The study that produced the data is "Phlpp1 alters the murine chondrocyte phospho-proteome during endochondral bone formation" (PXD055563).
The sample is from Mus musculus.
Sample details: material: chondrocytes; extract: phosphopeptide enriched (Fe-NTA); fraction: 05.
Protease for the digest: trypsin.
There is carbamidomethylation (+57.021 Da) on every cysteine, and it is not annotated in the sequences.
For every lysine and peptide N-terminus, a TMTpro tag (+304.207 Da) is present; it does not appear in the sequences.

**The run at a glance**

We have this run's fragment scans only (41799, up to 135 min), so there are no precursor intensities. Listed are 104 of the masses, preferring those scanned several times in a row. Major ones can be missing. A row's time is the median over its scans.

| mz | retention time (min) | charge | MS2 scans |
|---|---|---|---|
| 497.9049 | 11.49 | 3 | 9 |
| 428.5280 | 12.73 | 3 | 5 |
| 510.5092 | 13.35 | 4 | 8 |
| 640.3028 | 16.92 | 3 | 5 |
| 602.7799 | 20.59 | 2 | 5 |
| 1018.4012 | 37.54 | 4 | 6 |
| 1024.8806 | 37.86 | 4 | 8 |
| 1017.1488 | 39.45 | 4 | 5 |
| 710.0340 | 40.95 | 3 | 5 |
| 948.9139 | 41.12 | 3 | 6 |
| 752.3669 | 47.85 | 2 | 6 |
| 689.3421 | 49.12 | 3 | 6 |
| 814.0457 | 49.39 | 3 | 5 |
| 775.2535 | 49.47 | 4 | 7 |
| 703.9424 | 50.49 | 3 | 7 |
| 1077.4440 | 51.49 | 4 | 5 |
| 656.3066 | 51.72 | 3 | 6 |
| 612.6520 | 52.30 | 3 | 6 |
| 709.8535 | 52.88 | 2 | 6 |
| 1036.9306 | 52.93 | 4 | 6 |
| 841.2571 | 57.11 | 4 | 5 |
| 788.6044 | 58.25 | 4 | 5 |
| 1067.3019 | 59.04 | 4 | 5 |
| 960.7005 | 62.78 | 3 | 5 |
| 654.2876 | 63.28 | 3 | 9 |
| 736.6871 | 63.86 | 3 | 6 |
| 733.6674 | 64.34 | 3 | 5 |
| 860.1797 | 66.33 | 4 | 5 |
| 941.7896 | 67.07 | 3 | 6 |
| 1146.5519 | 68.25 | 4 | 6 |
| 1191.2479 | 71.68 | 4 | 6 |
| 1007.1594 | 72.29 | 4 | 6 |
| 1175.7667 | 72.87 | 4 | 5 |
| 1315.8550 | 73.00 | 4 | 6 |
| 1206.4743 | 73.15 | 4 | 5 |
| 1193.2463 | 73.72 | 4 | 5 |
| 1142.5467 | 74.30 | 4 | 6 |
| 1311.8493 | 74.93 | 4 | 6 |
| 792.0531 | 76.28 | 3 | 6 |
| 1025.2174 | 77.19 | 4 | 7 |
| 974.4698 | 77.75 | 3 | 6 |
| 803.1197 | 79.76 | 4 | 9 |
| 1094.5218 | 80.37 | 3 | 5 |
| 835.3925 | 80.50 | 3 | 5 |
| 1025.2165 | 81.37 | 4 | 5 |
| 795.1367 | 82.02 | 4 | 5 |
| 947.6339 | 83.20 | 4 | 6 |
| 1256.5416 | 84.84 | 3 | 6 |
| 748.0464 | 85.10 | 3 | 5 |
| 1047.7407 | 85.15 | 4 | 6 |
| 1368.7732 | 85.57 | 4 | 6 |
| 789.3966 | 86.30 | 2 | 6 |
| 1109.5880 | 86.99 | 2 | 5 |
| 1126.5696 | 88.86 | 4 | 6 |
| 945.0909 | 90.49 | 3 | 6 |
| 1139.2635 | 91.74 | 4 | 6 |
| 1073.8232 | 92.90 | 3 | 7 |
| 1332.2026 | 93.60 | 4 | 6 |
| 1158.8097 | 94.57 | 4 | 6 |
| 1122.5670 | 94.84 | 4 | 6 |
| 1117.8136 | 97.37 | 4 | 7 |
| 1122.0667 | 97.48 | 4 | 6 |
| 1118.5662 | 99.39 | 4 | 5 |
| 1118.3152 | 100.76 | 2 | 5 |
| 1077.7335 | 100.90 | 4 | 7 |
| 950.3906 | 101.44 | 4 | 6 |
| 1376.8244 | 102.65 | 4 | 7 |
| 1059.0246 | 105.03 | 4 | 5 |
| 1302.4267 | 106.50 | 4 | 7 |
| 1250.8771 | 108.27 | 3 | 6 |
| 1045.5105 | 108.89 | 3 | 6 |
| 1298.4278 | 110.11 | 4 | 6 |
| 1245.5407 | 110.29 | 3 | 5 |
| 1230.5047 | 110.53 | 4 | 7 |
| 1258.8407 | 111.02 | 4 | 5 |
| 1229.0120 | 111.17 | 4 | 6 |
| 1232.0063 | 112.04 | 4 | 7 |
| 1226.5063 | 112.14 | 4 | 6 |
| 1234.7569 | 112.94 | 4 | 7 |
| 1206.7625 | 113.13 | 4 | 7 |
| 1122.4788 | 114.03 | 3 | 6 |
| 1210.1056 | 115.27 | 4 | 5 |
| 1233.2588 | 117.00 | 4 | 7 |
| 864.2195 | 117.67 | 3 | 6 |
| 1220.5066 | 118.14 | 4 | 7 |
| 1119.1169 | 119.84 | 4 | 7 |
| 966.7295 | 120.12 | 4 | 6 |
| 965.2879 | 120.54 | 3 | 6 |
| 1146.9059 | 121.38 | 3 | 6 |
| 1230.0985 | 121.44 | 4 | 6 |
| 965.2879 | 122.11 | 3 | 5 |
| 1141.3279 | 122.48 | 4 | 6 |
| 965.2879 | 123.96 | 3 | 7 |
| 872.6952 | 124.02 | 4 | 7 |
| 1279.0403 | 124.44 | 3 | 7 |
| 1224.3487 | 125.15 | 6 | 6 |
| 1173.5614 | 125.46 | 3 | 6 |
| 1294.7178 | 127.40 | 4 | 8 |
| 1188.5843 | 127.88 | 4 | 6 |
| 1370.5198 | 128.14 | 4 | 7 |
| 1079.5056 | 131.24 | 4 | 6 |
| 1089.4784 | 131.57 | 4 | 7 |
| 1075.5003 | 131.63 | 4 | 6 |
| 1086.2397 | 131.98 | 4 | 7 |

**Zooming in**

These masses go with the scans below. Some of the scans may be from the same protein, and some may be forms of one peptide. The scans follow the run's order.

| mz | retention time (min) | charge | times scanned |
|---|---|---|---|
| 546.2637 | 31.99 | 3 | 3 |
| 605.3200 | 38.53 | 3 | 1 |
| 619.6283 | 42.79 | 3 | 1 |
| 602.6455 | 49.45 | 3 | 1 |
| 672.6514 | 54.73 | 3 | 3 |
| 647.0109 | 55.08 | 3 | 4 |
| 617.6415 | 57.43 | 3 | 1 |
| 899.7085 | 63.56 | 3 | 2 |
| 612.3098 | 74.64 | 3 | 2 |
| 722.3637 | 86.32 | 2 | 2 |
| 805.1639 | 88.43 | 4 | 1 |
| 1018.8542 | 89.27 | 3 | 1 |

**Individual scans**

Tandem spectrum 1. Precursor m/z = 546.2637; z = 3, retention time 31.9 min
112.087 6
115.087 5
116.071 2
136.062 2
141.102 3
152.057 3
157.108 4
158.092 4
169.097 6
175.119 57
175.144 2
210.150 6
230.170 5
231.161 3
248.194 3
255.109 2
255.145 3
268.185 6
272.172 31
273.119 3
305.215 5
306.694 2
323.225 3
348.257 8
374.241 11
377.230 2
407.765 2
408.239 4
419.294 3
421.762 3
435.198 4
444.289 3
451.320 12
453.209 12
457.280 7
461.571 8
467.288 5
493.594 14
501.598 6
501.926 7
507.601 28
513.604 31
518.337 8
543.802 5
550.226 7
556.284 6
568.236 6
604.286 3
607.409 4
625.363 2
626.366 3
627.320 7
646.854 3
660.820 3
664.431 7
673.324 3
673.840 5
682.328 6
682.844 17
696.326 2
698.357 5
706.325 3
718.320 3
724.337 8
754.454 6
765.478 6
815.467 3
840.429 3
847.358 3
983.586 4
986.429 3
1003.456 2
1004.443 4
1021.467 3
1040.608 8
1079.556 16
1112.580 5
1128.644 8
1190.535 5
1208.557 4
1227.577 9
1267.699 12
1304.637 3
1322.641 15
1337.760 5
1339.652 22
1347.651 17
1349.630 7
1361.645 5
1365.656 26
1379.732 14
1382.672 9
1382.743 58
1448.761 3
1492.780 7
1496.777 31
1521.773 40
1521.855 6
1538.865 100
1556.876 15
Annotation: [(175.12, "y1 +R"), (453.21, "y3 +YD"), (568.24, "y4 +D"), (724.34, "y5 +R"), (518.34, "b2 +GR"), (157.11, "y1-18"), (158.09, "y1-17"), (273.12, "y2-17"), (435.20, "y3-18"), (550.23, "y4-18"), (706.33, "y5-18"), (1021.47, "y8-98"), (815.47, "b5-98"), (408.24, "b5-98^2"), (543.80, "b7-98^2"), (682.84, "b9-98^2"), (513.60, "precursor-98^3"), (112.09, "Imm-R-17"), (305.22, "whole tag")]
Leading candidate: GRS[Phospho]IDRDYDR (high)
Source protein: Tight junction protein 2 (Tjp2, Q9Z0U1)

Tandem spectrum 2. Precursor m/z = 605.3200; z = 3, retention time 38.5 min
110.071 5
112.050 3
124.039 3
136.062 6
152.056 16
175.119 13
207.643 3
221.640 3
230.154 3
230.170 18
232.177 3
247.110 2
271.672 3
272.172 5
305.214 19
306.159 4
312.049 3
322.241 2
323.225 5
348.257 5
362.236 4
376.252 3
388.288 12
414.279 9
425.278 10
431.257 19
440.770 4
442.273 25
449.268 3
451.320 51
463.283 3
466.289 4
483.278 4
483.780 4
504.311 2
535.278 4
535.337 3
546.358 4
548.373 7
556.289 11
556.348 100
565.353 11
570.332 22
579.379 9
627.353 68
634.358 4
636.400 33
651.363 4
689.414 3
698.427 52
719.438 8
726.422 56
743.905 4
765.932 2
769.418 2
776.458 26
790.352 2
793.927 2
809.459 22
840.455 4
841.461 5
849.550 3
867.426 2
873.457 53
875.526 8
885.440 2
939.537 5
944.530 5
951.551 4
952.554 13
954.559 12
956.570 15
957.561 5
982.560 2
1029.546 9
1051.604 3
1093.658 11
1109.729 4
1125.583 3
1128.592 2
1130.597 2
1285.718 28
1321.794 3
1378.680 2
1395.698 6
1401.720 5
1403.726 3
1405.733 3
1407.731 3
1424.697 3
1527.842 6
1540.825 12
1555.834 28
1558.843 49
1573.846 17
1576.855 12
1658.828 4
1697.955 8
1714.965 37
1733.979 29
Annotation: [(175.12, "y1 +R"), (849.55, "y4 +LKE"), (425.28, "y4^2"), (1051.60, "y6 +SD"), (1285.72, "y8 +PH"), (362.24, "b1 +G"), (719.44, "y3-17"), (634.36, "y8-18^2"), (431.26, "b2-98"), (867.43, "b6-98"), (110.07, "Imm-H"), (305.21, "whole tag")]
Leading candidate: GS[Phospho]PHSDLKER (low) or GSPHS[Phospho]DLKER (very low)
Same sequence; the site is what is uncertain.
Source protein: Nuclear receptor corepressor 1 (Ncor1, Q60974)

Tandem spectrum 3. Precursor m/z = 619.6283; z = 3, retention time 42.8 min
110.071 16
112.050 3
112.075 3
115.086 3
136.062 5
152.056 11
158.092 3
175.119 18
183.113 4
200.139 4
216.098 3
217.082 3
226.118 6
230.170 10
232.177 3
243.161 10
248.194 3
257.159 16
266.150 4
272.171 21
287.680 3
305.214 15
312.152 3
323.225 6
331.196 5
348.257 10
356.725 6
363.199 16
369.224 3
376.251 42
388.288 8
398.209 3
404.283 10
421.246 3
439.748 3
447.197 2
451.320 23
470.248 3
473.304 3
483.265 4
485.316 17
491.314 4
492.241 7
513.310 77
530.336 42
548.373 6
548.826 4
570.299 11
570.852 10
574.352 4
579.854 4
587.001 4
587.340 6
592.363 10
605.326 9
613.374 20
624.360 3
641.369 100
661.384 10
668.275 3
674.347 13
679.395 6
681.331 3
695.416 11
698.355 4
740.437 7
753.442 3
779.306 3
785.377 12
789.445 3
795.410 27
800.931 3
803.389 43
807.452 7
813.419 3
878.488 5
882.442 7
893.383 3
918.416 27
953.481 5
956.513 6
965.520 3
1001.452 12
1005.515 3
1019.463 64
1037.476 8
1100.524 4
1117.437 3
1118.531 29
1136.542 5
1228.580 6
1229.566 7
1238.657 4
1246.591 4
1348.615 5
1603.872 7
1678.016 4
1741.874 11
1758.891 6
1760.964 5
Annotation: [(175.12, "y1 +R"), (363.20, "y3 +ST"), (492.24, "y4 +E"), (605.33, "y5 +L"), (1117.44, "y9"), (376.25, "b1 +A"), (513.31, "b2 +H"), (257.16, "b2^2"), (641.37, "b3 +Q"), (740.44, "b4 +V"), (421.25, "b5^2 +T"), (956.51, "b6 +D"), (158.09, "y1-17"), (674.35, "y6-98"), (803.39, "y7-98"), (918.42, "y8-98"), (1019.46, "y9-98"), (1118.53, "y10-98"), (1246.59, "y11-98"), (470.25, "b6-17^2"), (1348.62, "b9-17"), (348.26, "a1"), (485.32, "a2"), (613.37, "a3"), (217.08, "internal TD"), (110.07, "Imm-H"), (305.21, "whole tag")]
Leading candidate: AHQVTDES[Phospho]LESTR (high)
Source protein: Synaptosomal-associated protein 23 (Snap23, O09044)

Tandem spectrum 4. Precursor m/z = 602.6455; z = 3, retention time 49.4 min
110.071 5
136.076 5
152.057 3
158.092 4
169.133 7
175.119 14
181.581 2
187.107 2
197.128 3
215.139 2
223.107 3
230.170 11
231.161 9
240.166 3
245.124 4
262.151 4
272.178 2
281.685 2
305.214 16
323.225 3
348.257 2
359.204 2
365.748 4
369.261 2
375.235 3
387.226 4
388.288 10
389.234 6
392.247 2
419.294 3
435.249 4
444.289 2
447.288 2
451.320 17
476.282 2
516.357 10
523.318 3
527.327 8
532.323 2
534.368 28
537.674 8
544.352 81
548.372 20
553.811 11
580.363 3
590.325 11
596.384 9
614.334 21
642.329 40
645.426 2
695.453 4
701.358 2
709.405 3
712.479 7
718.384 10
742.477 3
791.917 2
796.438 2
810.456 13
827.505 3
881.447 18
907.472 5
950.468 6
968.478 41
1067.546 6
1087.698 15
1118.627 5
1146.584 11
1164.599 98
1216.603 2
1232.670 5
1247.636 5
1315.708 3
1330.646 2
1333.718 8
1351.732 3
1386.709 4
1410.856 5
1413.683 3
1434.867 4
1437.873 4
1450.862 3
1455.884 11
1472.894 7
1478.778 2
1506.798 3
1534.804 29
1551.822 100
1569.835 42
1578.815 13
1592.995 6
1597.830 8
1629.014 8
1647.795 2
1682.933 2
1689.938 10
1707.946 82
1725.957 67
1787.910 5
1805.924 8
Annotation: [(175.12, "y1 +R"), (262.15, "y2 +S"), (375.24, "y3 +I"), (476.28, "y4 +T"), (590.33, "y5 +N"), (718.38, "y6 +Q"), (881.45, "y7 +Y"), (968.48, "y8 +S"), (1067.55, "y9 +V"), (1164.60, "y10 +P"), (231.16, "b1^2 +R"), (642.33, "b2 +T[Phospho]"), (1216.60, "b7"), (1330.65, "b8 +N"), (158.09, "y1-17"), (245.12, "y2-17"), (701.36, "y6-17"), (950.47, "y8-18"), (1146.58, "y10-18"), (1247.64, "y11-98"), (544.35, "b2-98"), (827.51, "b5-98"), (907.47, "b5-18"), (1118.63, "b7-98"), (1232.67, "b8-98"), (1333.72, "b9-98"), (1413.68, "b9-18"), (614.33, "a2"), (1805.92, "precursor"), (136.08, "Imm-Y"), (305.21, "whole tag")]
Leading candidate: RT[Phospho]PVSYQNTISR (high)
Source protein: Nuclear receptor corepressor 1 (Ncor1, Q60974)

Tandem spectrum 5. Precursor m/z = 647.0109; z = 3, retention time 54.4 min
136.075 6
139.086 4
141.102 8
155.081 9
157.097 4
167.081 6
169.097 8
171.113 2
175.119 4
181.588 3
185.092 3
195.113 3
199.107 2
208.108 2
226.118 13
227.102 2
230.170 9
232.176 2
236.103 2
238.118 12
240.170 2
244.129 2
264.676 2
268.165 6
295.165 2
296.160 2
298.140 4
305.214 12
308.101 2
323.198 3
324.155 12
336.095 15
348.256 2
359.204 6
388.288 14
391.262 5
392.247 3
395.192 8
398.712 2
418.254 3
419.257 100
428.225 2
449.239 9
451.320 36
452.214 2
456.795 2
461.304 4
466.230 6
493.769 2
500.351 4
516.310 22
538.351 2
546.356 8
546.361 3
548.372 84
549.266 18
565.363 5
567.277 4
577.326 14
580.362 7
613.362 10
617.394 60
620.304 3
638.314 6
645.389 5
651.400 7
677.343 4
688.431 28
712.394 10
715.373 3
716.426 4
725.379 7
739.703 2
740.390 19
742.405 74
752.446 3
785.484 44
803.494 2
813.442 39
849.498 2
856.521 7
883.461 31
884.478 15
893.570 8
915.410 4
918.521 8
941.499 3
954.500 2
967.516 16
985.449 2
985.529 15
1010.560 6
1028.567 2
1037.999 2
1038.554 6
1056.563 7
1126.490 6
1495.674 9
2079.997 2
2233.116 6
Annotation: [(451.32, "y1 +K"), (548.37, "y2 +P"), (715.37, "y3 +S[Phospho]"), (883.46, "y5 +PA"), (954.50, "y6 +A"), (419.26, "b1 +N"), (516.31, "b2 +P"), (613.36, "b3 +P"), (742.41, "b4 +E"), (813.44, "b5 +A"), (884.48, "b6 +A"), (985.53, "b7 +T"), (1056.56, "b8 +A"), (617.39, "y3-98"), (688.43, "y4-98"), (785.48, "y5-98"), (856.52, "y6-98"), (725.38, "b4-17"), (967.52, "b7-18"), (1038.55, "b8-18"), (391.26, "a1"), (1028.57, "a8"), (141.10, "internal AP-28"), (169.10, "internal AP"), (195.11, "internal PP"), (199.11, "internal PE-28"), (226.12, "internal AAT-18"), (227.10, "internal PE"), (244.13, "internal AAT"), (298.14, "internal PEA"), (324.16, "internal PPE"), (336.10, "internal PAS[Phospho]"), (395.19, "internal PPEA"), (466.23, "internal PPEAA"), (567.28, "internal PPEAAT"), (305.21, "whole tag")]
Leading candidate: NPPEAATAPAS[Phospho]PK (high)
Source protein: Neural cell adhesion molecule 1 (Ncam1, P13595)

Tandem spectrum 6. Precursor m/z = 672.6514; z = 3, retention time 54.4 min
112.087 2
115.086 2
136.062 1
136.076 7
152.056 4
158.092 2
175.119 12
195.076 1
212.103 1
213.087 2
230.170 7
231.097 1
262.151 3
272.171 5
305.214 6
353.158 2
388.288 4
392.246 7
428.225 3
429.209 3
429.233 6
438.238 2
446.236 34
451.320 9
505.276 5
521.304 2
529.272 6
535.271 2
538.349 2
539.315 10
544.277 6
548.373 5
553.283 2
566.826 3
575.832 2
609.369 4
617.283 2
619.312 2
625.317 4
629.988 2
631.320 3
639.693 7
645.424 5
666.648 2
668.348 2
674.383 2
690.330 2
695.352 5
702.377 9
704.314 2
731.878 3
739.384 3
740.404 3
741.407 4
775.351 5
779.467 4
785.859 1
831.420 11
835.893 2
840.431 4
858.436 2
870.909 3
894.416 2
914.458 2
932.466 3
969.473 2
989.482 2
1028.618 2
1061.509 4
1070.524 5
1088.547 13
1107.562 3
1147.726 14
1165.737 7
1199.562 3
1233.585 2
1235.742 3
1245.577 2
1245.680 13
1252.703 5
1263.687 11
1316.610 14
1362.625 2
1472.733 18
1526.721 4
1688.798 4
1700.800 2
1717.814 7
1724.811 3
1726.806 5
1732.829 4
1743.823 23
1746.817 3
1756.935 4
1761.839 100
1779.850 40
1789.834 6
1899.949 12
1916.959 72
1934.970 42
Annotation: [(175.12, "y1 +R"), (262.15, "y2 +S"), (446.24, "y4 +PS"), (392.25, "b1 +S"), (539.32, "b2 +F"), (702.38, "b3 +Y"), (831.42, "b4 +E"), (932.47, "b5 +T"), (1061.51, "b6 +E"), (1233.59, "b8 +TA"), (695.35, "b9^2 +R"), (785.86, "b10^2 +T[Phospho]"), (158.09, "y1-17"), (428.23, "y4-18"), (429.21, "y4-17"), (529.27, "y5-98"), (429.23, "y8-98^2"), (544.28, "y10-98^2"), (690.33, "y12-98^2"), (1526.72, "y13-98"), (521.30, "b2-18"), (914.46, "b5-18"), (1472.73, "b10-98"), (674.38, "a3"), (666.65, "precursor-18^3"), (112.09, "Imm-R-17"), (136.08, "Imm-Y"), (305.21, "whole tag")]
Leading candidate: SFYETETART[Phospho]PSSR (high)
Source protein: Autophagy-related protein 2 homolog B (Atg2b, Q80XK6)

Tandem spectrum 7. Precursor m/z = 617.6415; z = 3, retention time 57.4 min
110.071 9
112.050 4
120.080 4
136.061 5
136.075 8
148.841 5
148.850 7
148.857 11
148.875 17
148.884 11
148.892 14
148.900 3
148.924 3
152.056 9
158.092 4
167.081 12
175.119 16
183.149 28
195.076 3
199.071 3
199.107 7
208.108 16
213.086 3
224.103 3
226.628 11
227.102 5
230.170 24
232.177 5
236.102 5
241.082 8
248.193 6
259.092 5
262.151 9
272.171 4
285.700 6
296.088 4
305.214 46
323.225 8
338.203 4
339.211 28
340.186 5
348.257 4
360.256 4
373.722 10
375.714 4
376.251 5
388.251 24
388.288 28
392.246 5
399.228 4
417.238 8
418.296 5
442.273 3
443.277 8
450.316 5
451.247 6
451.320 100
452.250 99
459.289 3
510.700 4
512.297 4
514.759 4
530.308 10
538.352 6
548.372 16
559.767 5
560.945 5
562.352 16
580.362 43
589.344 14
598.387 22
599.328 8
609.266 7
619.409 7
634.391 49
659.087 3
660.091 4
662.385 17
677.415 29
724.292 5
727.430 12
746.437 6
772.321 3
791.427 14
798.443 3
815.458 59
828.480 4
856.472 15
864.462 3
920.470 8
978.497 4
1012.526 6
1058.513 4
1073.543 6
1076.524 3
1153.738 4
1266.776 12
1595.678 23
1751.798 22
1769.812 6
Annotation: [(451.32, "y1 +K"), (580.36, "y2 +E"), (677.42, "y3 +P"), (339.21, "y3^2"), (452.25, "b1 +M[Oxidation]"), (662.39, "b3 +PI"), (791.43, "b4 +E"), (920.47, "b5 +E"), (562.35, "y2-18"), (746.44, "y4-98"), (373.72, "y4-98^2"), (417.24, "y5-98^2"), (598.39, "b3-64"), (727.43, "b4-64"), (856.47, "b5-64"), (1076.52, "b7-98"), (634.39, "a3"), (340.19, "internal PIE"), (305.21, "whole tag")]
Leading candidate: M[Oxidation]PIEESS[Phospho]PEK (fairly high)
Source protein: Nuclear receptor corepressor 1 (Ncor1, Q60974)

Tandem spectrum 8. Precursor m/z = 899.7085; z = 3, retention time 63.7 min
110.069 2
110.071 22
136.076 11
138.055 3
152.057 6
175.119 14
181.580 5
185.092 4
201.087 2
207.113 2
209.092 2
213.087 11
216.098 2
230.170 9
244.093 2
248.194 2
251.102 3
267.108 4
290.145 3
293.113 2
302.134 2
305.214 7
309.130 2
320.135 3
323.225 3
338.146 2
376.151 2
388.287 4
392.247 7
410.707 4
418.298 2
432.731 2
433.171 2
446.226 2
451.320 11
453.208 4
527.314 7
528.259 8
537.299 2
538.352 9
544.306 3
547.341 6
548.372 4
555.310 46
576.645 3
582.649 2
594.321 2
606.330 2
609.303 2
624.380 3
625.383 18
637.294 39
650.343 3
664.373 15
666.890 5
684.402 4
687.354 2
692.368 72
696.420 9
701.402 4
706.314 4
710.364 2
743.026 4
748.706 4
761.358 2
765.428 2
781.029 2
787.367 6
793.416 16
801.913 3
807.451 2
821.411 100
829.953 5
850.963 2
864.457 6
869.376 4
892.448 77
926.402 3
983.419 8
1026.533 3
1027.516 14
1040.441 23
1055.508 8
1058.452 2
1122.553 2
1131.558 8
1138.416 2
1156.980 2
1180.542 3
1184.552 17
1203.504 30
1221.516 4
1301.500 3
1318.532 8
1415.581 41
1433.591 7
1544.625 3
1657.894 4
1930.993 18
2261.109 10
Annotation: [(175.12, "y1 +R"), (290.15, "y2 +D"), (453.21, "y3 +Y"), (637.29, "y5 +PS"), (1138.42, "y10"), (392.25, "b1 +S"), (555.31, "b2 +Y"), (692.37, "b3 +H"), (821.41, "b4 +E"), (892.45, "b5 +A"), (1055.51, "b6 +Y"), (528.26, "b6^2"), (1184.55, "b7 +E"), (706.31, "y6-98"), (869.38, "y7-98"), (926.40, "y8-98"), (983.42, "y9-98"), (1040.44, "y10-98"), (1203.50, "y11-98"), (1318.53, "y12-98"), (1415.58, "y13-98"), (1544.63, "y14-98"), (537.30, "b2-18"), (527.31, "a2"), (664.37, "a3"), (793.42, "a4"), (864.46, "a5"), (1027.52, "a6"), (185.09, "internal PS"), (201.09, "internal EA"), (213.09, "internal PD"), (251.10, "internal SY"), (267.11, "internal HE"), (293.11, "internal YE"), (320.14, "internal HEA-18"), (338.15, "internal HEA"), (376.15, "internal PDY"), (433.17, "internal PDYG"), (110.07, "Imm-H"), (136.08, "Imm-Y"), (305.21, "whole tag")]
Leading candidate: SYHEAYEPDYGGGYS[Phospho]PSYDR (high)
Source protein: Tight junction protein 2 (Tjp2, Q9Z0U1)

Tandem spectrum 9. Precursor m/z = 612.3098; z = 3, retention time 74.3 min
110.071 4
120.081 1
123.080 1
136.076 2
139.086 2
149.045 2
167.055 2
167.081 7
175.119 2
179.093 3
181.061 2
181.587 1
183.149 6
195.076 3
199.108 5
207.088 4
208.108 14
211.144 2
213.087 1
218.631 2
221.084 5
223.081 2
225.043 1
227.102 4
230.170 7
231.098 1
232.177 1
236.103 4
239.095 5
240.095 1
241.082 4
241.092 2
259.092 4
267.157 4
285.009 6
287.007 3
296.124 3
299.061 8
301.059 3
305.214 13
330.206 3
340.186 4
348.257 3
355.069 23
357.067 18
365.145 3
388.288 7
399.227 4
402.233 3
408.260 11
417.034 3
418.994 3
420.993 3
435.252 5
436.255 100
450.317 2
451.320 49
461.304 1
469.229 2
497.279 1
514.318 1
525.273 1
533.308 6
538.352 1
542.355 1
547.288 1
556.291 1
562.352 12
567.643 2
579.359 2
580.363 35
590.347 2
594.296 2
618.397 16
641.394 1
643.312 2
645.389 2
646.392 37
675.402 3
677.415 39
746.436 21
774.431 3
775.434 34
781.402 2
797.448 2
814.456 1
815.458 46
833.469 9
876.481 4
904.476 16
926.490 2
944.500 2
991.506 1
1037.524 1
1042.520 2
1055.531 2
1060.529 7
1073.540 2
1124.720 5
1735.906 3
Relative to scan 7, this peptide measures about 16.00 Da lighter. Shared peaks include scan 7's y1, y2 and y3. Moved by the same mass: scan 7's b1 to 436.26, b3 to 646.39, b4 to 775.43, b5 to 904.48.
Annotation: [(451.32, "y1 +K"), (580.36, "y2 +E"), (677.42, "y3 +P"), (436.26, "b1 +M"), (533.31, "b2 +P"), (646.39, "b3 +I"), (775.43, "b4 +E"), (904.48, "b5 +E"), (991.51, "b6 +S"), (562.35, "y2-18"), (330.21, "y3-18^2"), (746.44, "y4-98"), (833.47, "y5-98"), (1060.53, "b7-98"), (408.26, "a1"), (618.40, "a3"), (876.48, "a5"), (183.15, "internal PI-28"), (199.11, "internal PE-28"), (211.14, "internal PI"), (227.10, "internal PE"), (231.10, "internal EE-28"), (241.08, "internal EE-18"), (259.09, "internal EE"), (340.19, "internal PIE"), (469.23, "internal PIEE"), (305.21, "whole tag")]
Leading candidate: MPIEESS[Phospho]PEK (high)
Source protein: Nuclear receptor corepressor 1 (Ncor1, Q60974)

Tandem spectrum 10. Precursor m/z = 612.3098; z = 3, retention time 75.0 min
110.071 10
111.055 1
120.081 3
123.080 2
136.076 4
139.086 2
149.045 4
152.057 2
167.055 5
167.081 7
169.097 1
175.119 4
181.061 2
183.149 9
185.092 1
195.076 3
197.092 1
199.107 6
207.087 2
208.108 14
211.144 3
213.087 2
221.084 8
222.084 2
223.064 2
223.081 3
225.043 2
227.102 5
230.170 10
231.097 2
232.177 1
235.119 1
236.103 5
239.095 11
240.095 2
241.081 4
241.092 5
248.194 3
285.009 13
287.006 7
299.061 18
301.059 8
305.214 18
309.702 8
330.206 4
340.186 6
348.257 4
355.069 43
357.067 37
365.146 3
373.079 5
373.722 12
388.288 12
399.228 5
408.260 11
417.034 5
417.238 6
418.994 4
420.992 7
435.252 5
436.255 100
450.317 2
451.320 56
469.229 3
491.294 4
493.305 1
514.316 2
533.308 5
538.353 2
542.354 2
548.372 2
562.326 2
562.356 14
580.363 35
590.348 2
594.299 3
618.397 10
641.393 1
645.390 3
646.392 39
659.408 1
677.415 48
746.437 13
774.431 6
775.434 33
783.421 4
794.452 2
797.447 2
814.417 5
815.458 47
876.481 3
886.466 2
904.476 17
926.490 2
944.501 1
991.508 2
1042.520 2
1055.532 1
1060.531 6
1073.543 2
The same precursor as scan 9. Recurring here: scan 9's b2, b3, b4, b5, b6, y1, y2 and y3.
Annotation: [(451.32, "y1 +K"), (580.36, "y2 +E"), (677.42, "y3 +P"), (436.26, "b1 +M"), (533.31, "b2 +P"), (646.39, "b3 +I"), (775.43, "b4 +E"), (904.48, "b5 +E"), (991.51, "b6 +S"), (562.36, "y2-18"), (659.41, "y3-18"), (330.21, "y3-18^2"), (746.44, "y4-98"), (373.72, "y4-98^2"), (417.24, "y5-98^2"), (886.47, "b5-18"), (1060.53, "b7-98"), (408.26, "a1"), (618.40, "a3"), (876.48, "a5"), (183.15, "internal PI-28"), (199.11, "internal PE-28"), (211.14, "internal PI"), (227.10, "internal PE"), (340.19, "internal PIE"), (469.23, "internal PIEE"), (305.21, "whole tag")]
Leading candidate: MPIEESS[Phospho]PEK (high)
Source protein: Nuclear receptor corepressor 1 (Ncor1, Q60974)

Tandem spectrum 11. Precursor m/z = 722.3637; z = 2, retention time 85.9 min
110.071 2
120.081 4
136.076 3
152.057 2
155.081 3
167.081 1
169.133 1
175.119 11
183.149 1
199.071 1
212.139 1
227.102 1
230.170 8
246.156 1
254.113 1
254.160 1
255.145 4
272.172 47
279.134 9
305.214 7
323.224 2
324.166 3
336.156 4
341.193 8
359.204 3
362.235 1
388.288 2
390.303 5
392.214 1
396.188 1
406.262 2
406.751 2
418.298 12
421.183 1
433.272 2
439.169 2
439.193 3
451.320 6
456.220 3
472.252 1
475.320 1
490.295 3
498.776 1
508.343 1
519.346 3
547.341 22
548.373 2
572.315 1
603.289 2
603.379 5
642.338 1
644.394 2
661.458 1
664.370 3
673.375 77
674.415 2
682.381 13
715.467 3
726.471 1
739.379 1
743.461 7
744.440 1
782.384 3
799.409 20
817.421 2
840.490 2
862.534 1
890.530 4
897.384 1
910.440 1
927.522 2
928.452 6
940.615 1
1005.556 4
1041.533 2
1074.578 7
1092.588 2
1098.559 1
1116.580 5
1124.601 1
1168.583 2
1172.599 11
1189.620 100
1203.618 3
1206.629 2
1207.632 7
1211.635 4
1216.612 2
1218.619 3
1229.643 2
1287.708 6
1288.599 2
Annotation: [(175.12, "y1 +R"), (272.17, "y2 +P"), (439.17, "y3 +S[Phospho]"), (897.38, "y7"), (418.30, "b1 +L"), (547.34, "b2 +E"), (644.39, "b3 +P"), (743.46, "b4 +V"), (890.53, "b5 +F"), (1005.56, "b6 +D"), (254.16, "y2-18"), (255.15, "y2-17"), (341.19, "y3-98"), (456.22, "y4-98"), (603.29, "y5-98"), (799.41, "y7-98"), (928.45, "y8-98"), (1074.58, "b7-98"), (390.30, "a1"), (519.35, "a2"), (715.47, "a4"), (862.53, "a5"), (673.38, "precursor-98^2"), (227.10, "internal EP"), (120.08, "Imm-F"), (305.21, "whole tag")]
Leading candidate: LEPVFDS[Phospho]PR (high)
Source protein: SUN domain-containing protein 1 (Sun1, Q9D666)

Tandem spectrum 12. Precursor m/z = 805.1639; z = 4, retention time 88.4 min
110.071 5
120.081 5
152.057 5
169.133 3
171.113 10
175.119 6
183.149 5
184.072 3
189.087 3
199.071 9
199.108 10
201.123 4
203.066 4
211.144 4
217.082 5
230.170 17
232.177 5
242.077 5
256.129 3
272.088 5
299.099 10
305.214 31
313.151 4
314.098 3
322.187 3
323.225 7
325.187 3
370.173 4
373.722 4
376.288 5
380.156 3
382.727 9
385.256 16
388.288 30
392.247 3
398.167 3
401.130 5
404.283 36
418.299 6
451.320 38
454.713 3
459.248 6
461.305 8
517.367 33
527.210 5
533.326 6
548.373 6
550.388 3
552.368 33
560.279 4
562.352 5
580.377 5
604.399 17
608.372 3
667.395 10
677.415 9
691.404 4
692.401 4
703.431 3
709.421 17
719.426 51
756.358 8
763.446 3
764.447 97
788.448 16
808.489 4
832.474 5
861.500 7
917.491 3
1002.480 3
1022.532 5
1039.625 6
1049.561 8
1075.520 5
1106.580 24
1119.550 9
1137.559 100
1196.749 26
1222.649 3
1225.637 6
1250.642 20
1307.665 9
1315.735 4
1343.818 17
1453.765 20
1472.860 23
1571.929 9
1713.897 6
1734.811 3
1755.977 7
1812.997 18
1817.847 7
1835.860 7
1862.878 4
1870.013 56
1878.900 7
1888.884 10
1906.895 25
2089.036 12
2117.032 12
Annotation: [(451.32, "y1 +K"), (552.37, "y2 +T"), (667.40, "y3 +D"), (764.45, "y4 +P"), (382.73, "y4^2"), (1196.75, "y5 +K"), (1343.82, "y6 +F"), (1472.86, "y7 +E"), (1571.93, "y8 +V"), (404.28, "b1 +V"), (517.37, "b2 +I"), (604.40, "b3 +S"), (719.43, "b4 +D"), (1022.53, "b7 +SES"), (1137.56, "b8 +D"), (1250.64, "b9 +I"), (1307.67, "b10 +G"), (373.72, "y4-18^2"), (1755.98, "y10-98"), (1813.00, "y11-98"), (1870.01, "y12-98"), (1049.56, "y14-98^2"), (788.45, "b5-18"), (917.49, "b6-18"), (1119.55, "b8-18"), (376.29, "a1"), (1222.65, "a9"), (171.11, "internal IG"), (189.09, "internal SE-28"), (199.07, "internal SE-18"), (201.12, "internal IS"), (203.07, "internal SD"), (217.08, "internal SE"), (580.38, "internal FK"), (709.42, "internal EFK"), (808.49, "internal VEFK"), (120.08, "Imm-F"), (305.21, "whole tag")]
Leading candidate: VISDSESDIGGS[Phospho]DVEFKPDTK (high)
Source protein: DNA mismatch repair protein Msh6 (Msh6, P54276)

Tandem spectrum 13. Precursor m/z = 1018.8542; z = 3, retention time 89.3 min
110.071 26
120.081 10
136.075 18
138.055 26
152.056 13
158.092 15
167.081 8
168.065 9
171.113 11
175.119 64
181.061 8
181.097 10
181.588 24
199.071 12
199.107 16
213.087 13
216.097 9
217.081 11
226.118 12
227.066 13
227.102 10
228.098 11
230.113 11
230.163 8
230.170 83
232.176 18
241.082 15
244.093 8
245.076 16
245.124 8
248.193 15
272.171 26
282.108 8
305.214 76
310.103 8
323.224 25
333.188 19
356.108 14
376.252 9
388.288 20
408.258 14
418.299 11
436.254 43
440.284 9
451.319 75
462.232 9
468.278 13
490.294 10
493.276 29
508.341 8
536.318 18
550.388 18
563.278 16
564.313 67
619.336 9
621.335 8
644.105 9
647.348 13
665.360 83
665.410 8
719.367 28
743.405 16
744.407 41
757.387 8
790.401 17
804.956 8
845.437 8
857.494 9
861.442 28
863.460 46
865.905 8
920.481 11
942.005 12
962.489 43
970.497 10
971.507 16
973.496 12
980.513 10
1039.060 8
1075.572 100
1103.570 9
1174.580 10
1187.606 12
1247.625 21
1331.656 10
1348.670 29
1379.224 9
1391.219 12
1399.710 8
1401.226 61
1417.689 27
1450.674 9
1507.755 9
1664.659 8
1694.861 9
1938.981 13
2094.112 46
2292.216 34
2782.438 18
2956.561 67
Annotation: [(175.12, "y1 +R"), (333.19, "y3 +AS"), (462.23, "y4 +E"), (563.28, "y5 +T"), (719.37, "y7 +GV"), (790.40, "y8 +A"), (861.44, "y9 +A"), (962.49, "y10 +T"), (1075.57, "y11 +I"), (1247.63, "y13 +GD"), (1348.67, "y14 +T"), (436.25, "b1 +M"), (493.28, "b2 +G"), (564.31, "b3 +A"), (665.36, "b4 +T"), (863.46, "b6 +PT"), (158.09, "y1-17"), (245.12, "y2-17"), (1417.69, "y15-98"), (2094.11, "y18-98"), (2292.22, "y20-98"), (647.35, "b4-18"), (744.41, "b5-18"), (804.96, "b10-98^2"), (2782.44, "b23-98"), (408.26, "a1"), (536.32, "a3"), (171.11, "internal TP-28"), (181.10, "internal TP-18"), (199.11, "internal TP"), (230.11, "internal GAT"), (120.08, "Imm-F"), (305.21, "whole tag")]
Leading candidate: MGATPTPFKS[Phospho]TGDITAAGVTEASR (high)
Source protein: Tight junction protein 2 (Tjp2, Q9Z0U1)

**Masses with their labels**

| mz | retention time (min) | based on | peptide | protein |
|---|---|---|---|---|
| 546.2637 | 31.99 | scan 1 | GRS[Phospho]IDRDYDR | Tjp2 |
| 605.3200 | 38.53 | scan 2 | GS[Phospho]PHSDLKER (site uncertain) | Ncor1 |
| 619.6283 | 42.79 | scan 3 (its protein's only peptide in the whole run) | AHQVTDES[Phospho]LESTR | Snap23 (rests on one peptide) |
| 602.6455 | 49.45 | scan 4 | RT[Phospho]PVSYQNTISR | Ncor1 |
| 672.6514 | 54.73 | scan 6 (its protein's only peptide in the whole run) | SFYETETART[Phospho]PSSR | Atg2b (rests on one peptide) |
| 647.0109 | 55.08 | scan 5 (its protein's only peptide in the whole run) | NPPEAATAPAS[Phospho]PK | Ncam1 (rests on one peptide) |
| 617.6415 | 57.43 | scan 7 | M[Oxidation]PIEESS[Phospho]PEK | Ncor1 |
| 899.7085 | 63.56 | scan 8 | SYHEAYEPDYGGGYS[Phospho]PSYDR | Tjp2 |
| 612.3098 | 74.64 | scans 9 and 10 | MPIEESS[Phospho]PEK | Ncor1 |
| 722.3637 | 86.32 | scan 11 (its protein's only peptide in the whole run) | LEPVFDS[Phospho]PR | Sun1 (rests on one peptide) |
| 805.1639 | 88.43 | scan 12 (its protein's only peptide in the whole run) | VISDSESDIGGS[Phospho]DVEFKPDTK | Msh6 (rests on one peptide) |
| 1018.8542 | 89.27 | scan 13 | MGATPTPFKS[Phospho]TGDITAAGVTEASR | Tjp2 |

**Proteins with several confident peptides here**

- Scans 1, 8 and 13: 3 peptides of Tight junction protein 2 (Tjp2, Q9Z0U1). These scans cover residues 211-220, 225-244 and 432-455 of its 1167 residues.
- Scans 2, 4, 7, 9 and 10: 3 peptides of Nuclear receptor corepressor 1 (Ncor1, Q60974). These scans cover residues 1201-1210, 1291-1300 and 1492-1503 of its 2453 residues.